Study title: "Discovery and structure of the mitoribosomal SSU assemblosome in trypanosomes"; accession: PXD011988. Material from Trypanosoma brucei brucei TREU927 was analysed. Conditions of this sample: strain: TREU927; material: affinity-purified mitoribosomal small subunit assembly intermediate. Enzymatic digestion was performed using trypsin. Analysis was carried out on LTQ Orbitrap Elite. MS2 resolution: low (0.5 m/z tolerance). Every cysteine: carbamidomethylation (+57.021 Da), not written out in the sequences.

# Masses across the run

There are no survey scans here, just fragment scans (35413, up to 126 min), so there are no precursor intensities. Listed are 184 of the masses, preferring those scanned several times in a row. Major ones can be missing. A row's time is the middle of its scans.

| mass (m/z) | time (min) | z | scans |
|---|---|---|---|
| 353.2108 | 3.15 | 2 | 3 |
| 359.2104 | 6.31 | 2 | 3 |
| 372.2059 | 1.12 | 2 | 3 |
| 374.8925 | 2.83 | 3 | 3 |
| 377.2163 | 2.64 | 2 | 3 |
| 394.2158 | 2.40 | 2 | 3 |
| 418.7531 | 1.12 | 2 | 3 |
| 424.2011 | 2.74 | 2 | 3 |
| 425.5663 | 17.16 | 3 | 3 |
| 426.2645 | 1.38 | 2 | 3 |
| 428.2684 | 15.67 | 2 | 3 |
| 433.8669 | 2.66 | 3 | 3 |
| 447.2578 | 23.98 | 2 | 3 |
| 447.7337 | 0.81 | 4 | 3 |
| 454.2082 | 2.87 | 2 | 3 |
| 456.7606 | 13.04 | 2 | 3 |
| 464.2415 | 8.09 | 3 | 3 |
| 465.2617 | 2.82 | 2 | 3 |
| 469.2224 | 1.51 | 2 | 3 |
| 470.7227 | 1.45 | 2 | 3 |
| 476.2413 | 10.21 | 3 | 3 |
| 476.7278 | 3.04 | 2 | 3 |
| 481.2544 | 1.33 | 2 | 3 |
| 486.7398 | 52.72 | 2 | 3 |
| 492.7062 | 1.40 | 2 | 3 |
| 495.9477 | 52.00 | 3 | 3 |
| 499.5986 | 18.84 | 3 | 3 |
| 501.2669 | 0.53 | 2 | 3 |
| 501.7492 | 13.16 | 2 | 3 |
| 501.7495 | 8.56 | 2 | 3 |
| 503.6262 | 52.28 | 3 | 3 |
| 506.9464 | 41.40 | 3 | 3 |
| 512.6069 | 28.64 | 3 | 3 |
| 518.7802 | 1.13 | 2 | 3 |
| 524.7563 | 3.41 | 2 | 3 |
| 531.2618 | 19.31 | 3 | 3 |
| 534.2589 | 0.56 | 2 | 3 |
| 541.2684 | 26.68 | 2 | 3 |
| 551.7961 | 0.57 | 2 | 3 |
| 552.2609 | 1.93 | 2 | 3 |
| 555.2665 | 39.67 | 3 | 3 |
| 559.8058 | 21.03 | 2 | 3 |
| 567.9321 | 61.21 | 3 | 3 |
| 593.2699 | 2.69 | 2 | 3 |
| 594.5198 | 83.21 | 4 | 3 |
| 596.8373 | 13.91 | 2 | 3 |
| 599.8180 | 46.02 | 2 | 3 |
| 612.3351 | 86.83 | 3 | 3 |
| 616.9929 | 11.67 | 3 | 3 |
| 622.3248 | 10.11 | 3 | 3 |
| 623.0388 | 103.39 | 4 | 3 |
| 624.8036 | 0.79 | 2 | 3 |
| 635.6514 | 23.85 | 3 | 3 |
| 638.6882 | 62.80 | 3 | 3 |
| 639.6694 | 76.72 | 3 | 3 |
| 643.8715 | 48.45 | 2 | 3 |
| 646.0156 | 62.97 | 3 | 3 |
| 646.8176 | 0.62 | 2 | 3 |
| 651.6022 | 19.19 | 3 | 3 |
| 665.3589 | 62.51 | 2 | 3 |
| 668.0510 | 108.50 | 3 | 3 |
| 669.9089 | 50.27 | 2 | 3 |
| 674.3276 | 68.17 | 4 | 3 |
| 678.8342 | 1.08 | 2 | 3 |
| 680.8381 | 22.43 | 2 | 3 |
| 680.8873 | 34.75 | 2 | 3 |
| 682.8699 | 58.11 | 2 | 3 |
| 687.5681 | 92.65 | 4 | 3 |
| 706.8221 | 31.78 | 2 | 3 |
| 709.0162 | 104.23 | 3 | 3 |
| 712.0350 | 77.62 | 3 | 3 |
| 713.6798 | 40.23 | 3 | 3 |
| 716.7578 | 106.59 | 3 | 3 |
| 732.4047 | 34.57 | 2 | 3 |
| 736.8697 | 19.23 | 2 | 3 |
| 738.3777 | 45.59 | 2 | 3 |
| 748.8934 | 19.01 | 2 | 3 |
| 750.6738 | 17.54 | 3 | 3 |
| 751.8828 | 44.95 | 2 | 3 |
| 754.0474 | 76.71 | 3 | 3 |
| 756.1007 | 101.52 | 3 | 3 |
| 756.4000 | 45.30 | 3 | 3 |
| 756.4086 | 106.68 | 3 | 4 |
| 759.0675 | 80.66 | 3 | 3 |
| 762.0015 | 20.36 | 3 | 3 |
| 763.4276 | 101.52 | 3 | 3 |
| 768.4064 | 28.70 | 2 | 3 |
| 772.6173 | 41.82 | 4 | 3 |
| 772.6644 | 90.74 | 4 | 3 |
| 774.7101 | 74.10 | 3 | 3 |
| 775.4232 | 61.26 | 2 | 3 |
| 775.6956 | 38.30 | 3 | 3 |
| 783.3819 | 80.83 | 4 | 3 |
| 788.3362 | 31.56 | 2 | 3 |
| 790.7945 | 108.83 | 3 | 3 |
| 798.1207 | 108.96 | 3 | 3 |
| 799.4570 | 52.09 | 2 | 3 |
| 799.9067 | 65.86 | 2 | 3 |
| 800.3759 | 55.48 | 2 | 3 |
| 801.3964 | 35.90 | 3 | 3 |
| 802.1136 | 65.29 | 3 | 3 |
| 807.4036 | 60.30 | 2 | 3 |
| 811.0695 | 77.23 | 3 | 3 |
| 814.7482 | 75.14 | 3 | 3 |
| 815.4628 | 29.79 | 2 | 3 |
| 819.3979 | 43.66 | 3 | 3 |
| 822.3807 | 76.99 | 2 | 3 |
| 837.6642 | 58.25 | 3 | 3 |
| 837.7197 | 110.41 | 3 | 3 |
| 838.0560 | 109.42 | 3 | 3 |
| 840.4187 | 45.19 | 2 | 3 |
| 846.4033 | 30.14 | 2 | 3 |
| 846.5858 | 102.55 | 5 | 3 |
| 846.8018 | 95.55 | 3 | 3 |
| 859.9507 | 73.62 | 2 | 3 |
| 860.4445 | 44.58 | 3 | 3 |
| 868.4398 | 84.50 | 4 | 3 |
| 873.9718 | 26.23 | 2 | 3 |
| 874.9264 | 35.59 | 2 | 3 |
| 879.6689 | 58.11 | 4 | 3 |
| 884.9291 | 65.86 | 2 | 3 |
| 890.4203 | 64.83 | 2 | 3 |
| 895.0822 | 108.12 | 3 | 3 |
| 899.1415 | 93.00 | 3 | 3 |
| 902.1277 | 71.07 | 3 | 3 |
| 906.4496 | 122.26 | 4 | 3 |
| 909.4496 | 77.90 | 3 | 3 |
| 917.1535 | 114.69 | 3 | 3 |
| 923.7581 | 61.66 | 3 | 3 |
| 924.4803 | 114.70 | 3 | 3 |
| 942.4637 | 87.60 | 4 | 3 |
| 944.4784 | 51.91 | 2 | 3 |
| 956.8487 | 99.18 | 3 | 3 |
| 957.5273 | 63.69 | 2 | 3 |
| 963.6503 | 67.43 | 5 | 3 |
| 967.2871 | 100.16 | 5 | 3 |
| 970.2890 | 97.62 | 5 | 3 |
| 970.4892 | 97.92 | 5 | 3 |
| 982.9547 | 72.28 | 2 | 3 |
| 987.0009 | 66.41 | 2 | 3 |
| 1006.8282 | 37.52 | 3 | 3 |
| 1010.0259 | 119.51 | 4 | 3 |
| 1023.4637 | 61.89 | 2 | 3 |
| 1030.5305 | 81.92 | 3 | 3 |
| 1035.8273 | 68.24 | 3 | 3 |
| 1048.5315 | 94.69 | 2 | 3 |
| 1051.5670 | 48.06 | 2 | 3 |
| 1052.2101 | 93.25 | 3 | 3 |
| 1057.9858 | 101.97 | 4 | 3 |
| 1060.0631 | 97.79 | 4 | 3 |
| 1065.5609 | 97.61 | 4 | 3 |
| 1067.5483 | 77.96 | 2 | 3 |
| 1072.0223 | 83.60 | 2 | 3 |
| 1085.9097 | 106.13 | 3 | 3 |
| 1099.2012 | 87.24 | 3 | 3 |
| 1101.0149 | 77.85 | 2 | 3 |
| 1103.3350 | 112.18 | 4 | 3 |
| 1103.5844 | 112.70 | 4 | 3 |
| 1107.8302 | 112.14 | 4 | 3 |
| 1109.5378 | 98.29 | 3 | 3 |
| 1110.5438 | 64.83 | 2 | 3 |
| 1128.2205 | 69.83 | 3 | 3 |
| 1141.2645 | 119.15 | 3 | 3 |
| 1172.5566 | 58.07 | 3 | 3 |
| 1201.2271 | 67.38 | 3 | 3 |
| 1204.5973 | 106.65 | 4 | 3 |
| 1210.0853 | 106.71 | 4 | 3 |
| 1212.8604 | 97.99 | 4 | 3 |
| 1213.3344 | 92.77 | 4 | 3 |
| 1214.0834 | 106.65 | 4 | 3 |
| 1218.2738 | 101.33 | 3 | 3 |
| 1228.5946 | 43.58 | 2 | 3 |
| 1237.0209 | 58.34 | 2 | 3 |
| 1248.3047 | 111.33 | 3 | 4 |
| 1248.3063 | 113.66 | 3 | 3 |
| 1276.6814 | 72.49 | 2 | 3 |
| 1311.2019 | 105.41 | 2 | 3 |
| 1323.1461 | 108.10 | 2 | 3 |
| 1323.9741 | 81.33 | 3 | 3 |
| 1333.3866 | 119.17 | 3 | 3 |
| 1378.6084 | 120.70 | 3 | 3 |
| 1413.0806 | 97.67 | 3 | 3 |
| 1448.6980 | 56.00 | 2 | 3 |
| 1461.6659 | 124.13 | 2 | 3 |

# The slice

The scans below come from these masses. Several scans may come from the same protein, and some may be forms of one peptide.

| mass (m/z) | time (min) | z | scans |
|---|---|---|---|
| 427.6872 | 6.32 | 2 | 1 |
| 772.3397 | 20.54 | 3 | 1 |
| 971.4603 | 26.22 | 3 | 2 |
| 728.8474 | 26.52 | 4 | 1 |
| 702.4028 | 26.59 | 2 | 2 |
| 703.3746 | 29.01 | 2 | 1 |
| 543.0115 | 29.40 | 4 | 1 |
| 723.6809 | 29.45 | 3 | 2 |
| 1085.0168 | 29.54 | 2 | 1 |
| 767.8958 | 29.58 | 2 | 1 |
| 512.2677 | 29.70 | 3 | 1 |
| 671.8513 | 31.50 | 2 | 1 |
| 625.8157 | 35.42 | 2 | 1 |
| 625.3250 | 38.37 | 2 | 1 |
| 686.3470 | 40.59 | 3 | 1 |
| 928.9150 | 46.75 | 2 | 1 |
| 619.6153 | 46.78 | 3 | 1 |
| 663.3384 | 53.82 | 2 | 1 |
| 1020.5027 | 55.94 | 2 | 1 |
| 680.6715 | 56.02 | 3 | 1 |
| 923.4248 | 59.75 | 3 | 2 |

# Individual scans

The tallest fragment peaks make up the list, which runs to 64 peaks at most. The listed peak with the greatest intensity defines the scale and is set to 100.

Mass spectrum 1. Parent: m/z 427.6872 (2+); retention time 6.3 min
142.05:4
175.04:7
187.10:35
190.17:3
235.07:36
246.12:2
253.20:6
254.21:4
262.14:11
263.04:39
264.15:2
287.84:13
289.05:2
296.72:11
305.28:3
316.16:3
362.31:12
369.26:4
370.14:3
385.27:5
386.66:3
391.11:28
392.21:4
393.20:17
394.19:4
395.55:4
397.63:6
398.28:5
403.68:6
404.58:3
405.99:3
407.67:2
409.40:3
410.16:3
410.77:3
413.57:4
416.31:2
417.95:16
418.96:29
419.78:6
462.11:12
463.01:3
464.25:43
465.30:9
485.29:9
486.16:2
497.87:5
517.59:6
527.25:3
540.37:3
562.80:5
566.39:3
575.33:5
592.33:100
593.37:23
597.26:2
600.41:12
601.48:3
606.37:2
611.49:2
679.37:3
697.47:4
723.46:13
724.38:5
Identified fragments: no assignments
Rank 1: unknown

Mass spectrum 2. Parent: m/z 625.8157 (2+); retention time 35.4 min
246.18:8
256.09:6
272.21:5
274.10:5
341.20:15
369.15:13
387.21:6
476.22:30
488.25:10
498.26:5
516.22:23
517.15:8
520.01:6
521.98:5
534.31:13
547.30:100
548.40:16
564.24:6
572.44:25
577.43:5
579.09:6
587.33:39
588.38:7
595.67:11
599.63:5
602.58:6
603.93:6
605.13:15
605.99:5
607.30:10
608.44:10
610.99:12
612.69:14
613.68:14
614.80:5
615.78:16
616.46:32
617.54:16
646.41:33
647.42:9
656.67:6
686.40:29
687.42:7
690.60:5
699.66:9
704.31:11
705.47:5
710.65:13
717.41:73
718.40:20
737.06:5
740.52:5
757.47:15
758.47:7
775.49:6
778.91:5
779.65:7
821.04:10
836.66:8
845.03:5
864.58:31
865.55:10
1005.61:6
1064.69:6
Identified fragments: 256.09 b3-18, 274.10 b3, 369.15 b4-18, 387.21 b4, 476.22 y4, 516.22 b5-18, 517.15 b5-18+i, 534.31 b5, 547.30 y5, 548.40 y5+i, 587.33 b6-18, 588.38 b6-18+i, 616.46 prec-18^2, 646.41 y6, 647.42 y6+i, 686.40 b7-18, 687.42 b7-18+i, 704.31 b7, 705.47 b7+i, 717.41 y7, 718.40 y7+i, 757.47 b8-18, 758.47 b8-18+i, 775.49 b8, 864.58 y8, 865.55 y8+i, 1005.61 b10, 1064.69 y10
Rank 1: EGSLFAVAN[Deamidated]DVK 95%
From: 30S ribosomal protein S8, putative (Tb10.389.0130, Q388R7)

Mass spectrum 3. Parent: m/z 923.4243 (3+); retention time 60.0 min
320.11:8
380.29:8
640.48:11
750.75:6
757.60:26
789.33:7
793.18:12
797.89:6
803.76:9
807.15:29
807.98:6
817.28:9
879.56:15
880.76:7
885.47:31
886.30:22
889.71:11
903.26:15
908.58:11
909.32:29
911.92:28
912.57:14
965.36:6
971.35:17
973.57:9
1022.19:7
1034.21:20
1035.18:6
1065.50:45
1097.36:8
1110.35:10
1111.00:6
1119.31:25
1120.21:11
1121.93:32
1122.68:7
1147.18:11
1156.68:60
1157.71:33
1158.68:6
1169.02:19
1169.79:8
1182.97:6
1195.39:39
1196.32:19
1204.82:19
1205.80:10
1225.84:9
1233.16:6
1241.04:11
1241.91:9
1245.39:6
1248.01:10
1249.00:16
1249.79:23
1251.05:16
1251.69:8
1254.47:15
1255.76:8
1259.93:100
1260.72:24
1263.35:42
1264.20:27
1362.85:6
Identified fragments: no assignments
Rank 1: unknown

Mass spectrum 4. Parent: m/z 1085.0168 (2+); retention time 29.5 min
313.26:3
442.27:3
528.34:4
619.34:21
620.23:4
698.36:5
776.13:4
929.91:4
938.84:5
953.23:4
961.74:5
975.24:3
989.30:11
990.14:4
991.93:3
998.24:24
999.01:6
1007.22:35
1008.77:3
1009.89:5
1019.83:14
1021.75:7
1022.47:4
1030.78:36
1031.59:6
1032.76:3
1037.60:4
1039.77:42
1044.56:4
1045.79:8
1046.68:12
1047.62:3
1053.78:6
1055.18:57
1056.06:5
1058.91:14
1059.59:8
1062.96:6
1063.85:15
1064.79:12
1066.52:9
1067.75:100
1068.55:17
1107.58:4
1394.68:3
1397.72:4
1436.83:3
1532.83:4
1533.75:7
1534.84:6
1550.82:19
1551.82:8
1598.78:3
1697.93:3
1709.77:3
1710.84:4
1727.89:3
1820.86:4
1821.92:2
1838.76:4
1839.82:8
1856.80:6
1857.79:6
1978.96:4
Identified fragments: 313.26 b2, 442.27 b3, 619.34 y4, 620.23 y4+i, 961.74 b7, 998.24 b15^2 or y15-18^2, 1007.22 y15^2, 1044.56 b8-18, 1045.79 b8-17, 1107.58 y8, 1532.83 b12-18, 1533.75 b12-17, 1534.84 b12-17+i, 1550.82 b12, 1551.82 b12+i, 1598.78 y12, 1697.93 b13, 1709.77 y13-18, 1710.84 y13-17, 1727.89 y13, 1838.76 y14-18, 1839.82 b14-18 or y14-17, 1856.80 y14
Rank 1: RREENLYTPIYDFCHR 99%
From: 30S ribosomal protein S8, putative (Tb10.389.0130, Q388R7)

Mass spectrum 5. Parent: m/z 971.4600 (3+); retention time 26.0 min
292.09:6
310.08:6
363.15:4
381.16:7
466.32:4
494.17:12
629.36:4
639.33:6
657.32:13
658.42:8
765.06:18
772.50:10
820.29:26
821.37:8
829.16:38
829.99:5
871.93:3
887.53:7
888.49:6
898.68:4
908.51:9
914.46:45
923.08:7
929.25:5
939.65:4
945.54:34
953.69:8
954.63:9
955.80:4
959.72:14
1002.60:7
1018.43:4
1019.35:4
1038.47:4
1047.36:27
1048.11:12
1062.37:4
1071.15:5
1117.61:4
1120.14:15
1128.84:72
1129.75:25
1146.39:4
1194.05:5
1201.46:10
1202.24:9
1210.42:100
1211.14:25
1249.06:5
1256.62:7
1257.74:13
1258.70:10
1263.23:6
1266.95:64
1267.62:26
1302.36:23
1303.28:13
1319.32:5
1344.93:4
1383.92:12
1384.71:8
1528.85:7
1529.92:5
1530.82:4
Identified fragments: 292.09 b3-18, 310.08 b3, 363.15 b4-18, 381.16 b4, 494.17 b5, 639.33 b6-18, 657.32 b6, 765.06 y13^2, 772.50 y6, 820.29 b7, 821.37 b7+i, 829.16 y14^2, 887.53 y7, 898.68 b16^2, 914.46 y23^3, 1002.60 y8, 1018.43 y17^2, 1047.36 y18^2, 1071.15 b19^2, 1117.61 y9, 1128.84 y19^2, 1201.46 y20-18^2 or y20-17^2, 1210.42 y20^2, 1256.62 b11, 1257.74 y21-18^2, 1266.95 y21^2, 1302.36 y22^2, 1319.32 b23^2, 1383.92 b24^2, 1528.85 y13, 1529.92 y13+i
Rank 1: GDHALYYGTYDKPSVQDDDRVQIEK 99%
From: 30S ribosomal protein S8, putative (Tb10.389.0130, Q388R7)

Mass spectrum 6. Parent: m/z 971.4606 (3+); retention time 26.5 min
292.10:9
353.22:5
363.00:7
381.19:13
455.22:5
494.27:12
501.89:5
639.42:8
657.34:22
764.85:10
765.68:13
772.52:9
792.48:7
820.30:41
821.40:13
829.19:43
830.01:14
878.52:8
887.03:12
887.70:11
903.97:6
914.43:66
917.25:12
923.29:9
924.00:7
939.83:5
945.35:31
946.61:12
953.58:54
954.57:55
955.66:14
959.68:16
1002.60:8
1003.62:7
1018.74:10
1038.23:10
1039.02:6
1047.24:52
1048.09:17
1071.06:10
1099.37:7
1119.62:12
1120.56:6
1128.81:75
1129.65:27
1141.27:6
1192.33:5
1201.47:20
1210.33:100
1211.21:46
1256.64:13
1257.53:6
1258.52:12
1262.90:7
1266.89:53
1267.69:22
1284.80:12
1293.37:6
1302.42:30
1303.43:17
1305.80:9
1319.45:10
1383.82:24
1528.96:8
Same precursor as scan 5. Shared peaks include that scan's y14^2, y17^2, y18^2, y19^2, y20^2, y21^2, y22^2 and y23^3.
Identified fragments: 292.10 b3-18, 353.22 a4, 381.19 b4, 494.27 b5, 501.89 y8^2, 639.42 b6-18, 657.34 b6, 764.85 y13^2, 772.52 y6, 792.48 a7, 820.30 b7, 821.40 b7+i, 829.19 y14^2, 887.70 y7, 914.43 y23^3, 1002.60 y8, 1018.74 y17^2, 1038.23 y18-18^2, 1047.24 y18^2, 1071.06 b19^2, 1119.62 y19-18^2, 1128.81 y19^2, 1210.33 y20^2, 1256.64 b11, 1257.53 b11+i, 1262.90 b22^2, 1266.89 y21^2, 1293.37 y22-18^2, 1302.42 y22^2, 1319.45 b23^2, 1383.82 b24^2, 1528.96 y13
Rank 1: GDHALYYGTYDKPSVQDDDRVQIEK 99%
From: 30S ribosomal protein S8, putative (Tb10.389.0130, Q388R7)

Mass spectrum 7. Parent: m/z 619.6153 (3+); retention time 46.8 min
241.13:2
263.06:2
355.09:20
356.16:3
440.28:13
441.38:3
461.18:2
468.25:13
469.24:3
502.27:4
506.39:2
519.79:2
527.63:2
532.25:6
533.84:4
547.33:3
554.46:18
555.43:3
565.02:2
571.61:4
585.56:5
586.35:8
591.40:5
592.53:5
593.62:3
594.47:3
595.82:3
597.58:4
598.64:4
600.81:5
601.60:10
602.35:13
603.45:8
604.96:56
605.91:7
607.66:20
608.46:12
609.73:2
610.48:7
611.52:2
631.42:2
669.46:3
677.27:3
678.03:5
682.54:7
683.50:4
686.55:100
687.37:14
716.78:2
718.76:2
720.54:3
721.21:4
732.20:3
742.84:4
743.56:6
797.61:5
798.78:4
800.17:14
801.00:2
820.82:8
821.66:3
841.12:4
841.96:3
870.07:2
Identified fragments: 355.09 b3-18, 468.25 b4-18, 554.46 y8^2, 602.35 y4-17, 604.96 y9^2, 686.55 y10^2, 800.17 y12^2
Rank 1: EENLYTPIYDFCHR 90%
From: 30S ribosomal protein S8, putative (Tb10.389.0130, Q388R7)

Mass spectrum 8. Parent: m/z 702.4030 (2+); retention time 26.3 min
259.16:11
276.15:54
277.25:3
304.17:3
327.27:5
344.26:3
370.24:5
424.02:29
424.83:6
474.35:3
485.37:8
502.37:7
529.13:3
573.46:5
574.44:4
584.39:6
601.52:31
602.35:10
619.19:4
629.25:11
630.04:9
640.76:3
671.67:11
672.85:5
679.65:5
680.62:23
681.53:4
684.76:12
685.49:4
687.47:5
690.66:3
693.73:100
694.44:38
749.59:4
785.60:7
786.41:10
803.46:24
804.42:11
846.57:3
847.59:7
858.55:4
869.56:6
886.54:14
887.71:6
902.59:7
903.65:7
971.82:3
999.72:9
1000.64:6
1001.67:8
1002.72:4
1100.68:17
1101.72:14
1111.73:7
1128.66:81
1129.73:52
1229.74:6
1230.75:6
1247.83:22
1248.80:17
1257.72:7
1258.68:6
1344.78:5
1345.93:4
Identified fragments: 259.16 y2-17, 276.15 y2 or a2, 304.17 b2, 474.35 a4, 485.37 b4-17, 502.37 b4, 573.46 a5, 584.39 b5-17, 601.52 b5, 602.35 b5+i, 619.19 y5, 680.62 b6-18, 693.73 prec-18^2, 786.41 y7-17, 803.46 y7, 804.42 y7+i, 858.55 a8, 869.56 b8-17, 886.54 b8, 887.71 b8+i, 902.59 y8, 999.72 b9, 1000.64 b9+i, 1001.67 y9, 1002.72 y9+i, 1100.68 y10, 1101.72 y10+i, 1111.73 b10-17, 1128.66 b10, 1129.73 b10+i, 1230.75 y11-17, 1247.83 y11, 1248.80 y11+i
Rank 1: RFVVVPSTIETR 99%
From: 30S ribosomal protein S8, putative (Tb10.389.0130, Q388R7)

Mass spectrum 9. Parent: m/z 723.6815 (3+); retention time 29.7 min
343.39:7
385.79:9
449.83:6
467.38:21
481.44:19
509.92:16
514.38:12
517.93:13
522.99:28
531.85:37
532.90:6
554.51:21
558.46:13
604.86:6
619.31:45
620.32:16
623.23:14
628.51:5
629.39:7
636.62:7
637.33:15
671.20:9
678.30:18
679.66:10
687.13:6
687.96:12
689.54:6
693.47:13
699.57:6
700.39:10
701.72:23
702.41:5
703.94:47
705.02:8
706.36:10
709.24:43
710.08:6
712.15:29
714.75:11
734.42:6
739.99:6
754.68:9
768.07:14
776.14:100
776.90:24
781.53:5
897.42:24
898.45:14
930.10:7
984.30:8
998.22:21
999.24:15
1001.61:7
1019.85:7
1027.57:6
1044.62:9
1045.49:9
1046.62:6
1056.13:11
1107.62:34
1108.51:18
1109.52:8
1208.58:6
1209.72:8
Identified fragments: 343.39 b5^2, 481.44 b7^2, 517.93 b12^3, 522.99 b8-18^2, 531.85 b8^2, 554.51 y8^2, 604.86 y9^2, 619.31 y4, 620.32 y4+i, 637.33 b10^2, 734.42 y5, 776.14 b12^2, 781.53 b6-17, 897.42 y6, 898.45 y6+i, 998.22 b15^2 or y15-18^2, 1107.62 y8, 1108.51 y8+i, 1208.58 y9
Rank 1: RREENLYTPIYDFCHR 90%
From: 30S ribosomal protein S8, putative (Tb10.389.0130, Q388R7)

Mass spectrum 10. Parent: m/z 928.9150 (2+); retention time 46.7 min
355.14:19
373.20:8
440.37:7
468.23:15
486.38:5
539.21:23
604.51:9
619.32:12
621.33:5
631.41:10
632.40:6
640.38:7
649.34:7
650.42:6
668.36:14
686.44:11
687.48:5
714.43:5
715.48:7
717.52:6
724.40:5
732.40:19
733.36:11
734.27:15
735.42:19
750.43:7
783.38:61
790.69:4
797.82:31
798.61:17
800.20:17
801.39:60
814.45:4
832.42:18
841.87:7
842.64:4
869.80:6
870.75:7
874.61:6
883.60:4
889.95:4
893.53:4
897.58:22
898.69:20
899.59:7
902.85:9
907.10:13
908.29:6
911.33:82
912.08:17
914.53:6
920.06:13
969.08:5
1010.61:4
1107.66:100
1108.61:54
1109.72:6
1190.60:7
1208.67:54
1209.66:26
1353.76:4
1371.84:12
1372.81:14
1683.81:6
Relative to scan 4, this peptide measures about 312.20 Da lighter. Recurring here: scan 4's y4 and y8. Moved by the same mass: that scan's b7 to 649.34 (b5 here).
Identified fragments: 355.14 b3-18, 373.20 b3, 468.23 b4-18, 486.38 b4, 619.32 y4, 621.33 a5, 631.41 b5-18, 649.34 b5, 686.44 y10^2, 717.52 y5-17, 732.40 b6-18, 734.27 y5, 750.43 b6, 800.20 y12^2, 897.58 y6, 920.06 prec-18^2, 1010.61 y7, 1107.66 y8, 1108.61 y8+i, 1190.60 y9-18, 1208.67 y9, 1209.66 y9+i, 1353.76 y10-18, 1371.84 y10
Rank 1: EENLYTPIYDFCHR 99%
From: 30S ribosomal protein S8, putative (Tb10.389.0130, Q388R7)

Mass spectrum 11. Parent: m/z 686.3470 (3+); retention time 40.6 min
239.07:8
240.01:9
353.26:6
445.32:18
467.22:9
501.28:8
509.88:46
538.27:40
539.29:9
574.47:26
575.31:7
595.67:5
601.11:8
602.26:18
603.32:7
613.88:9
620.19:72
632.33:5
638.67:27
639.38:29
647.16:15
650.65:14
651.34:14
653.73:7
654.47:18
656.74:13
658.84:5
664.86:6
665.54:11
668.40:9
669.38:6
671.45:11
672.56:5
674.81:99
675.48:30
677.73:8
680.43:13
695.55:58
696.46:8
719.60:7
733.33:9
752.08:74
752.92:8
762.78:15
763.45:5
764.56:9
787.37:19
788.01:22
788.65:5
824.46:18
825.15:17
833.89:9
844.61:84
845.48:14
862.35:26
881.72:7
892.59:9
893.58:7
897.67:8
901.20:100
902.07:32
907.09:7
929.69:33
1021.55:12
Identified fragments: 239.07 b2-18, 240.01 b2-17, 353.26 b3-17, 445.32 y7^2, 467.22 b4-17, 509.88 y8^2, 538.27 b5-17, 539.29 b5-17+i, 574.47 y9^2, 601.11 y15^3, 602.26 y5, 603.32 y5+i, 638.67 y10^2, 651.34 b6-17, 668.40 b6, 680.43 prec-18^3, 695.55 y11^2, 733.33 y6, 752.08 y12^2, 763.45 b7-18, 787.37 y13^2, 844.61 y14^2, 897.67 b15-18^2, 901.20 y15^2, 1021.55 b9-18
Rank 1: QQLNALLEEERMPMQAR 99%
From: 30S ribosomal protein S8, putative (Tb10.389.0130, Q388R7)

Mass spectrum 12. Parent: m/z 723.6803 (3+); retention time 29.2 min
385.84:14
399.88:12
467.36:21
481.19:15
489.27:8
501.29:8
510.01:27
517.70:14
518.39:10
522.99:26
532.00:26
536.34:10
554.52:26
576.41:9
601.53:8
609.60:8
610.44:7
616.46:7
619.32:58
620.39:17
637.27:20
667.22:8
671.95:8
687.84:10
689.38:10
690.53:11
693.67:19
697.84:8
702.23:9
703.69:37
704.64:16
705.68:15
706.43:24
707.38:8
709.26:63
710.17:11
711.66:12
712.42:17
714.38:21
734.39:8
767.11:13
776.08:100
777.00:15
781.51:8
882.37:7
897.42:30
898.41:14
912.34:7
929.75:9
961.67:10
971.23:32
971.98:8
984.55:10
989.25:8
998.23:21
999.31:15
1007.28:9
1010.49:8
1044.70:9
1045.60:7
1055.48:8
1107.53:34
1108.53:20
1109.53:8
The same neutral mass as scan 4, at another charge and at about the same time. Shared peaks include scan 4's b7, y4, y8 and y15^2.
Identified fragments: 399.88 b6^2, 522.99 b8-18^2, 532.00 b8^2, 554.52 y8^2, 619.32 y4, 620.39 y4+i, 637.27 b10^2, 667.22 b5-18, 671.95 y15^3, 734.39 y5, 776.08 b12^2, 781.51 b6-17, 897.42 y6, 898.41 y6+i, 929.75 b14^2, 961.67 b7, 998.23 b15^2 or y15-18^2, 1007.28 y15^2, 1010.49 y7, 1107.53 y8, 1108.53 y8+i
Rank 1: RREENLYTPIYDFCHR 99%
From: 30S ribosomal protein S8, putative (Tb10.389.0130, Q388R7)

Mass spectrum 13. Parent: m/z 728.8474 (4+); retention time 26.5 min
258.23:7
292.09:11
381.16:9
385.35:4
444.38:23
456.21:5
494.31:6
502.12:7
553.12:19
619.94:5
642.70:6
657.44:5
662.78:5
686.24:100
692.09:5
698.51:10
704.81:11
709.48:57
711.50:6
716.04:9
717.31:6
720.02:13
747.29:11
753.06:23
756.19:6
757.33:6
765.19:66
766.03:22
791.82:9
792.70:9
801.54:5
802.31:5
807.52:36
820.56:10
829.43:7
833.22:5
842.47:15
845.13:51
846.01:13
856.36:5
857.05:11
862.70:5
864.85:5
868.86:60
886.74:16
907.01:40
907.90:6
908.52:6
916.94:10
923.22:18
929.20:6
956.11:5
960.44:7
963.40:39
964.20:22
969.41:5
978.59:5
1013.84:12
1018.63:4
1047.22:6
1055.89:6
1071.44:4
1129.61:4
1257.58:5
The same neutral mass as scan 6, in a different charge state and at about the same time. Shared peaks include scan 6's b4, b5, b6, y13^2, y17^2 and y18^2.
Identified fragments: 258.23 y2-18, 292.09 b3-18, 381.16 b4, 444.38 y7^2, 494.31 b5, 553.12 y14^3, 657.44 b6, 698.51 y18^3, 753.06 y19^3, 765.19 y13^2, 807.52 y20^3, 820.56 b7 or y14-17^2, 842.47 b22^3, 845.13 y21^3, 868.86 y22^3, 886.74 y15^2, 956.11 b17^2, 960.44 b9-18, 978.59 b9, 1013.84 b18^2, 1018.63 y17^2, 1047.22 y18^2
Rank 1: GDHALYYGTYDKPSVQDDDRVQIEK 99%
From: 30S ribosomal protein S8, putative (Tb10.389.0130, Q388R7)

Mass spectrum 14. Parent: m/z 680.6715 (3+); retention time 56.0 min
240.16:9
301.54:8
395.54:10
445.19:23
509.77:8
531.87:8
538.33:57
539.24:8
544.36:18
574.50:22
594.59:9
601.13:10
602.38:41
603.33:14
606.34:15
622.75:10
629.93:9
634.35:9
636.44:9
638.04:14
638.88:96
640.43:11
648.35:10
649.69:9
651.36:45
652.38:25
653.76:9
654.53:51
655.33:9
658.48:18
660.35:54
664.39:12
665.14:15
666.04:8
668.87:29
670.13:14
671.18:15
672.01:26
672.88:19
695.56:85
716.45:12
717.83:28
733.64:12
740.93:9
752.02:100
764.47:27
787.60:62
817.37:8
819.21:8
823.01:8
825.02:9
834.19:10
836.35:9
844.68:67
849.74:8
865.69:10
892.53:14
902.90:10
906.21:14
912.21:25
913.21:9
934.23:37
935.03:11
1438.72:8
Against scan 11, the neutral mass is about 17.03 Da lighter. The peaks in common include that scan's y8^2, y9^2, y10^2, y11^2, y12^2, y13^2, y14^2 and y15^3. Shifted by that mass: that scan's b6 to 651.36.
Identified fragments: 240.16 b2, 509.77 y8^2, 538.33 b5, 539.24 b5+i, 574.50 y9^2, 601.13 y15^3, 602.38 y5, 603.33 y5+i, 629.93 y10-18^2, 634.35 b6-17, 638.88 y10^2, 651.36 b6, 652.38 b6+i, 654.53 b11^2, 695.56 y11^2, 716.45 y6-17, 752.02 y12^2, 764.47 b7, 787.60 y13^2, 825.02 b14-18^2, 834.19 b14^2, 844.68 y14^2, 1438.72 b12
Rank 1: [Gln->pyro-Glu]-QQLNALLEEERMPMQAR 99%
From: 30S ribosomal protein S8, putative (Tb10.389.0130, Q388R7)

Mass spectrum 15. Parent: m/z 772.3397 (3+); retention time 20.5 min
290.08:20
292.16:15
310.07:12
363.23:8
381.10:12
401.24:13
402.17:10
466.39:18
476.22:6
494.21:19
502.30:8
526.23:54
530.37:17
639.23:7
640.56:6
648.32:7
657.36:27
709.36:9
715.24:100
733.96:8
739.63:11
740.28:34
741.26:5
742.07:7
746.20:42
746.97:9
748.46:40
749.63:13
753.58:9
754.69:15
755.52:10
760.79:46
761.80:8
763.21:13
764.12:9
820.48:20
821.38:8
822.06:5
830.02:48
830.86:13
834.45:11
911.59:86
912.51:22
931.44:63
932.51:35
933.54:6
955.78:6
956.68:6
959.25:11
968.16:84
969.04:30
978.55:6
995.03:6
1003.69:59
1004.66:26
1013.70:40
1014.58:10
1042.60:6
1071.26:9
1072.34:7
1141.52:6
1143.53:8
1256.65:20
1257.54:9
Relative to scan 5, this peptide measures about 597.36 Da lighter. The peaks in common include scan 5's b3, b4, b5, b6, b7, b11 and b19^2. Moved by the same mass, divided by the ion's charge: that scan's y7 to 290.08 (y2 here), y13 to 931.44 (y8 here), y14^2 to 530.37 (y9^2 here), y18^2 to 748.46 (y13^2 here), y19^2 to 830.02 (y14^2 here).
Identified fragments: 290.08 y2, 292.16 b3-18, 310.07 b3, 363.23 b4-18, 381.10 b4, 466.39 y8^2 or a5, 476.22 b5-18, 494.21 b5, 502.30 y4-18, 530.37 y9^2, 639.23 b6-18, 648.32 y5, 657.36 b6, 715.24 y18^3, 748.46 y13^2, 753.58 y19^3, 820.48 b7, 821.38 b7+i, 830.02 y14^2, 834.45 y7 or b15^2, 911.59 y15^2, 931.44 y8, 932.51 y8+i, 968.16 y16^2, 978.55 b9, 1003.69 y17^2, 1013.70 b18^2, 1042.60 y9-17, 1071.26 b19^2, 1141.52 b10, 1256.65 b11, 1257.54 b11+i
Rank 1: GDHALYYGTYDKPSVQDDDR 90%
From: 30S ribosomal protein S8, putative (Tb10.389.0130, Q388R7)

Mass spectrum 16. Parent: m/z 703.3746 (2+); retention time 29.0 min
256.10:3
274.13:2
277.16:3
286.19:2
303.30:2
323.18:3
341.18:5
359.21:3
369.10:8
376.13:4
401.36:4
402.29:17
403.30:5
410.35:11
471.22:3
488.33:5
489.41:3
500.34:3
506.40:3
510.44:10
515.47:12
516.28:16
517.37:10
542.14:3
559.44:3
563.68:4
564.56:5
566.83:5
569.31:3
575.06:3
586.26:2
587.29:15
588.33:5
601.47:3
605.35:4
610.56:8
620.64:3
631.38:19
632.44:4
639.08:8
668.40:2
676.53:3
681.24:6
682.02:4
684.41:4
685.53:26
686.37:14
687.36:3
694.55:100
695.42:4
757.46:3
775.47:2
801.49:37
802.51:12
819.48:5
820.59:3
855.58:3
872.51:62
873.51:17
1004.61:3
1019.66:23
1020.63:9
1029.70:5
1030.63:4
Against scan 2, the neutral mass is about 155.12 Da heavier. Recurring here: that scan's b3 and b8. Moved by the same mass: that scan's y4 to 631.38 (y5 here), y6 to 801.49 (y7 here), y7 to 872.51 (y8 here), y8 to 1019.66 (y9 here).
Identified fragments: 256.10 b3-18, 274.13 b3, 286.19 y2-17, 303.30 y2, 359.21 a4, 402.29 y3, 403.30 y3+i, 500.34 y4-17, 510.44 y9^2, 516.28 b5-18, 517.37 y4, 566.83 y10^2, 587.29 b6-18, 588.33 b6-18+i, 605.35 b6, 610.56 y11^2, 631.38 y5, 632.44 y5+i, 684.41 y6-18, 694.55 prec-18^2, 757.46 b8-18, 775.47 b8, 801.49 y7, 802.51 y7+i, 855.58 y8-17, 872.51 y8, 873.51 y8+i, 1004.61 b10, 1019.66 y9, 1020.63 y9+i
Rank 1: EGSLFAVANDVKR 99%
From: 30S ribosomal protein S8, putative (Tb10.389.0130, Q388R7)

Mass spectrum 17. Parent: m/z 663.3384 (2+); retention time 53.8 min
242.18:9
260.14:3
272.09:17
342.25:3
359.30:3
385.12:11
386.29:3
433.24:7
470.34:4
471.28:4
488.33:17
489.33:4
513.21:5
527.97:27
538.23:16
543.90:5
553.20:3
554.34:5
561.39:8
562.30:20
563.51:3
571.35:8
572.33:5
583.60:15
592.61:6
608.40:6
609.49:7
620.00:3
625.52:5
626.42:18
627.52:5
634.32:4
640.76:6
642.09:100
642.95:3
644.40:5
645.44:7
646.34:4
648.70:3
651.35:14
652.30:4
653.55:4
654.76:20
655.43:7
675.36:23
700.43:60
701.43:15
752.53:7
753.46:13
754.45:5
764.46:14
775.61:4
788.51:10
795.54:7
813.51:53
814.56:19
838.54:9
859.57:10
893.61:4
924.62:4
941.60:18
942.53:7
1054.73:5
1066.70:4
Relative to scan 14, this peptide measures about 714.33 Da lighter. The peaks in common include scan 14's b5, b6 and b7.
Identified fragments: 433.24 y3, 538.23 b5, 543.90 y9^2, 562.30 y4, 634.32 b6-17, 651.35 b6, 652.30 b6+i, 675.36 y5, 764.46 b7, 788.51 y6, 859.57 y7, 893.61 b8
Rank 1: [Gln->pyro-Glu]-QQLNALLEEER 99%
From: 30S ribosomal protein S8, putative (Tb10.389.0130, Q388R7)

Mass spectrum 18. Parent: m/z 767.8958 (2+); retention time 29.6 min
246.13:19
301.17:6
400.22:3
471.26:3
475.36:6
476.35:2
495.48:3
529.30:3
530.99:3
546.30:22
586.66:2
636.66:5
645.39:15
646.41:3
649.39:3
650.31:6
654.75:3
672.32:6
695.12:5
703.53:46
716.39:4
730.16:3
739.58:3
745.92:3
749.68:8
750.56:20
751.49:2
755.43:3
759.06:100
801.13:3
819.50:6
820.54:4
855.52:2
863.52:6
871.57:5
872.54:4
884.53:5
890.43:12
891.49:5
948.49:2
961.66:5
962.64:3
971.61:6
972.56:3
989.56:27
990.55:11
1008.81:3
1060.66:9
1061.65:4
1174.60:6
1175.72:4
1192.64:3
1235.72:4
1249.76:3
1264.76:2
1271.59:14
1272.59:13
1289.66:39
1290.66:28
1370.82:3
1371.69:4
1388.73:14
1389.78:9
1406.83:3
Identified fragments: 246.13 y2, 475.36 y4, 476.35 y4+i, 529.30 y5-17, 546.30 y5, 645.39 y6, 646.41 y6+i, 672.32 b6, 703.53 y13^2, 716.39 y7, 759.06 prec-18^2, 819.50 b7, 863.52 y8, 890.43 b8, 891.49 b8+i, 971.61 b9-18, 989.56 b9, 990.55 b9+i, 1060.66 b10, 1061.65 b10+i, 1174.60 b11, 1175.72 b11+i, 1249.76 y12, 1271.59 b12-18, 1289.66 b12, 1290.66 b12+i, 1370.82 b13-18, 1371.69 b13-17, 1388.73 b13, 1389.78 b13+i
Rank 1: EREGSLFAVANDVK 99%
From: 30S ribosomal protein S8, putative (Tb10.389.0130, Q388R7)

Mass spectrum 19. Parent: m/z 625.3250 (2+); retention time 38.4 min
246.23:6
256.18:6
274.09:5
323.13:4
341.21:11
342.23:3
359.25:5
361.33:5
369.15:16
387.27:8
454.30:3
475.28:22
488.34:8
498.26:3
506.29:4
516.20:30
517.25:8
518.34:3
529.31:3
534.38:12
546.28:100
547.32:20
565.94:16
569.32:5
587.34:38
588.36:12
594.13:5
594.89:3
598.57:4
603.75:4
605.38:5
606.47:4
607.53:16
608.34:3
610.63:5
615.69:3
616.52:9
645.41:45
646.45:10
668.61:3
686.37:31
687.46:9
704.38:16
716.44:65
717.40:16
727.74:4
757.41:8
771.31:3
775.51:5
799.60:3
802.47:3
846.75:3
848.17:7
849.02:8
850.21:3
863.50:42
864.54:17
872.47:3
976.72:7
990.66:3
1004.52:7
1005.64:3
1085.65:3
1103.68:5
Relative to scan 2, the neutral mass is about 0.98 Da lighter. The peaks in common include that scan's b3, b4, b5, b7 and b8.
Identified fragments: 256.18 b3-18, 274.09 b3, 359.25 a4, 361.33 y3, 369.15 b4-18, 387.27 b4, 475.28 y4, 506.29 a5, 516.20 b5-18, 517.25 b5-18+i, 529.31 y5-17, 534.38 b5, 546.28 y5, 547.32 y5+i, 587.34 b6-18, 588.36 b6-18+i, 605.38 b6, 616.52 prec-18^2, 645.41 y6, 646.45 y6+i, 686.37 b7-18, 687.46 b7-18+i, 704.38 b7, 716.44 y7, 717.40 y7+i, 757.41 b8-18, 775.51 b8, 863.50 y8, 864.54 y8+i, 872.47 b9-17, 976.72 y9, 1004.52 b10, 1005.64 b10+i, 1085.65 b11-18
Rank 1: EGSLFAVANDVK 99%
From: 30S ribosomal protein S8, putative (Tb10.389.0130, Q388R7)

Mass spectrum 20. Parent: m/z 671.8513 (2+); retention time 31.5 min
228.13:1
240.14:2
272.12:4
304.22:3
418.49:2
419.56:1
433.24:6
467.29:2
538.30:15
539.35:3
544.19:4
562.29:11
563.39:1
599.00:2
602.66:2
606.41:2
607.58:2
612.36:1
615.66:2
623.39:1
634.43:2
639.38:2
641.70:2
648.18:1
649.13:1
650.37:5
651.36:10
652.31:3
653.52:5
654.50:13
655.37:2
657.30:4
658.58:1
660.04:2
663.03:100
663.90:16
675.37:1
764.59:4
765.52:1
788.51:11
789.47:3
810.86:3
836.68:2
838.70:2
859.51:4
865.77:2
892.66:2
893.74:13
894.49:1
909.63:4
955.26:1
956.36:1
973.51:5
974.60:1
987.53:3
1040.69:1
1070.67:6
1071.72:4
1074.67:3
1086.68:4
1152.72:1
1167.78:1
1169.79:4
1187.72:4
Relative to scan 17, this peptide measures about 17.03 Da heavier. The peaks in common include scan 17's y3, y4, y6 and y7.
Identified fragments: 304.22 y2, 433.24 y3, 467.29 b4-17, 538.30 b5-17, 539.35 b5-17+i, 562.29 y4, 563.39 y4+i, 650.37 b6-18, 651.36 b6-17, 652.31 b6-17+i, 657.30 y5-18, 663.03 prec-18^2, 764.59 b7-17, 765.52 b7-17+i, 788.51 y6, 789.47 y6+i, 859.51 y7, 973.51 y8, 974.60 y8+i, 1086.68 y9
Rank 1: QQLNALLEEER 99%
From: 30S ribosomal protein S8, putative (Tb10.389.0130, Q388R7)

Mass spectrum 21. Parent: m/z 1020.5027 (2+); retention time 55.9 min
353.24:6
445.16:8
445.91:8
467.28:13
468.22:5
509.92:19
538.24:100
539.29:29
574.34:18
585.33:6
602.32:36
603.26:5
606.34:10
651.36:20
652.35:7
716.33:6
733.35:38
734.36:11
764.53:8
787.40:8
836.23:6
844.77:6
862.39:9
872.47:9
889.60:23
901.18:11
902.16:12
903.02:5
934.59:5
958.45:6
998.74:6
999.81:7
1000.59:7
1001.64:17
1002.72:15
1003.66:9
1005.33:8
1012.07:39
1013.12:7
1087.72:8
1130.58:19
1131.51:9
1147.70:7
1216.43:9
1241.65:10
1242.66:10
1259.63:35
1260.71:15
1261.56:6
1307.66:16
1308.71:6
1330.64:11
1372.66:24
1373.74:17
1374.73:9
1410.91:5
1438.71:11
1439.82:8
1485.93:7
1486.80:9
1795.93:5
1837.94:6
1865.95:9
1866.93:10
Same neutral mass as scan 14, at another charge and at about the same time. The peaks in common include scan 14's b5, b6, b7, b12, y5, y8^2, y9^2 and y13^2.
Identified fragments: 353.24 b3, 467.28 b4, 468.22 b4+i, 509.92 y8^2, 538.24 b5, 539.29 b5+i, 574.34 y9^2, 585.33 y5-17, 602.32 y5, 603.26 y5+i, 651.36 b6, 652.35 b6+i, 716.33 y6-17, 733.35 y6, 734.36 y6+i, 764.53 b7, 787.40 y13^2, 872.47 y7-17, 889.60 y7, 901.18 y15^2, 1000.59 y8-18, 1130.58 y9-17, 1131.51 y9-17+i, 1147.70 y9, 1259.63 y10-17, 1260.71 y10-17+i, 1307.66 b11, 1308.71 b11+i, 1372.66 y11-17, 1373.74 y11-17+i, 1438.71 b12, 1439.82 b12+i, 1837.94 a16, 1865.95 b16, 1866.93 b16+i
Rank 1: [Gln->pyro-Glu]-QQLNALLEEERMPMQAR 99%
From: 30S ribosomal protein S8, putative (Tb10.389.0130, Q388R7)

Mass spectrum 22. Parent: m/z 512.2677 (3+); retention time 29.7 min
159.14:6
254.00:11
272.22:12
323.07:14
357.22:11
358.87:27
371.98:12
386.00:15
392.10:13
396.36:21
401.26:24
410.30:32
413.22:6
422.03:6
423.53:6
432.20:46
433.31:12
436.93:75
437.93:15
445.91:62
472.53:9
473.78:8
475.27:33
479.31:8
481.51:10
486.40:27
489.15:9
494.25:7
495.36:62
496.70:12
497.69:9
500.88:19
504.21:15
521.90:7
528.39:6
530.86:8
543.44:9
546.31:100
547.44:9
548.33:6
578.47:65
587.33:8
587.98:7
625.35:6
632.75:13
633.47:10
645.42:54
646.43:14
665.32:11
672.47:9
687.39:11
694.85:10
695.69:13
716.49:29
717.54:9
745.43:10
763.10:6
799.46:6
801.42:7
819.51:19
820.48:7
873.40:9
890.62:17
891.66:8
The same neutral mass as scan 18, at another charge and at about the same time. Shared peaks include that scan's b6, b7, b8, y4, y5, y6 and y7.
Identified fragments: 358.87 y7^2, 401.26 b7-18^2, 410.30 b7^2, 423.53 y8-18^2, 432.20 y8^2, 436.93 b8-18^2, 445.91 b8^2, 475.27 y4, 486.40 b9-18^2, 489.15 y9^2, 495.36 b9^2, 521.90 b10-18^2, 528.39 y5-18, 530.86 b10^2, 546.31 y5, 547.44 y5+i, 587.98 b11^2, 625.35 y12^2, 645.42 y6, 646.43 y6+i, 672.47 b6, 716.49 y7, 717.54 y7+i, 801.42 b7-18, 819.51 b7, 820.48 b7+i, 890.62 b8, 891.66 b8+i
Rank 1: EREGSLFAVANDVK 99%
From: 30S ribosomal protein S8, putative (Tb10.389.0130, Q388R7)

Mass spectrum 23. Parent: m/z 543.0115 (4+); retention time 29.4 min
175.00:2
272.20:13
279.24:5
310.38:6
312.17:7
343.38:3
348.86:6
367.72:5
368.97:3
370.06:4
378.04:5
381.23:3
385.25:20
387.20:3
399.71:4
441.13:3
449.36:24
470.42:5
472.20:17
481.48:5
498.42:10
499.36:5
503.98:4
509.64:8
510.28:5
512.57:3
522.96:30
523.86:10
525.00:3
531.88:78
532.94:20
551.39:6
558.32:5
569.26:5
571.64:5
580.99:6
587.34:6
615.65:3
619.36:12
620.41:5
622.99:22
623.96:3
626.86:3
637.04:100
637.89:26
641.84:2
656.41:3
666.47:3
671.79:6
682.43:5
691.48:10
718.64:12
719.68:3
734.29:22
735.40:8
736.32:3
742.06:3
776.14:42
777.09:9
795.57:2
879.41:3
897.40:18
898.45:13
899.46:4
Same neutral mass as scan 12, at another charge and at about the same time. Shared peaks include scan 12's b8^2, b10^2, b12^2, y4, y5 and y6.
Identified fragments: 312.17 y2, 449.36 y6^2, 472.20 y3, 522.96 b8-18^2, 531.88 b8^2, 619.36 y4, 620.41 y4+i, 637.04 b10^2, 718.64 b11^2, 734.29 y5, 735.40 y5+i, 776.14 b12^2, 897.40 y6, 898.45 y6+i
Rank 1: RREENLYTPIYDFCHR 99%
From: 30S ribosomal protein S8, putative (Tb10.389.0130, Q388R7)

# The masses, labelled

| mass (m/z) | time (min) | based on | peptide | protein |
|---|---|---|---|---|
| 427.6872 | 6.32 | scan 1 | unknown | - |
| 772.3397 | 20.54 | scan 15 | GDHALYYGTYDKPSVQDDDR | 30S ribosomal protein S8, putative (Q388R7) |
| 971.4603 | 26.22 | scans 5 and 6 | GDHALYYGTYDKPSVQDDDRVQIEK | 30S ribosomal protein S8, putative (Q388R7) |
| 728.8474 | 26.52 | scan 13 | GDHALYYGTYDKPSVQDDDRVQIEK | 30S ribosomal protein S8, putative (Q388R7) |
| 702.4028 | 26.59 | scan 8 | RFVVVPSTIETR | 30S ribosomal protein S8, putative (Q388R7) |
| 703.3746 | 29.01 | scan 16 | EGSLFAVANDVKR | 30S ribosomal protein S8, putative (Q388R7) |
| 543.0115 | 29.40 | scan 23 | RREENLYTPIYDFCHR | 30S ribosomal protein S8, putative (Q388R7) |
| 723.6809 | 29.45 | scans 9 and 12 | RREENLYTPIYDFCHR | 30S ribosomal protein S8, putative (Q388R7) |
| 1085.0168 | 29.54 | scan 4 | RREENLYTPIYDFCHR | 30S ribosomal protein S8, putative (Q388R7) |
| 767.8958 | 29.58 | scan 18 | EREGSLFAVANDVK | 30S ribosomal protein S8, putative (Q388R7) |
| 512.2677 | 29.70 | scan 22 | EREGSLFAVANDVK | 30S ribosomal protein S8, putative (Q388R7) |
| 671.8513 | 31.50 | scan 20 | QQLNALLEEER | 30S ribosomal protein S8, putative (Q388R7) |
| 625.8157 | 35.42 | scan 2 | EGSLFAVAN[Deamidated]DVK | 30S ribosomal protein S8, putative (Q388R7) |
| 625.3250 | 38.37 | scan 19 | EGSLFAVANDVK | 30S ribosomal protein S8, putative (Q388R7) |
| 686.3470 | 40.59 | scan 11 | QQLNALLEEERMPMQAR | 30S ribosomal protein S8, putative (Q388R7) |
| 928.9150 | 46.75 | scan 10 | EENLYTPIYDFCHR | 30S ribosomal protein S8, putative (Q388R7) |
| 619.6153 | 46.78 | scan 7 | EENLYTPIYDFCHR | 30S ribosomal protein S8, putative (Q388R7) |
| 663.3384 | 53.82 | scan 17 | [Gln->pyro-Glu]-QQLNALLEEER | 30S ribosomal protein S8, putative (Q388R7) |
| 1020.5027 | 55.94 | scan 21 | [Gln->pyro-Glu]-QQLNALLEEERMPMQAR | 30S ribosomal protein S8, putative (Q388R7) |
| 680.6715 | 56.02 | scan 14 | [Gln->pyro-Glu]-QQLNALLEEERMPMQAR | 30S ribosomal protein S8, putative (Q388R7) |
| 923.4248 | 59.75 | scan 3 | unknown | - |

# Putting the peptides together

- Scans 2, 4, 5, 6, 7, 8, 9, 10, 11, 12, 13, 14, 15, 16, 17, 18, 19, 20, 21, 22 and 23: 10 peptides of 30S ribosomal protein S8, putative (Tb10.389.0130, Q388R7). These scans cover residues 33-47, 54-70, 114-138, 143-158 and 168-179 of its 282 residues.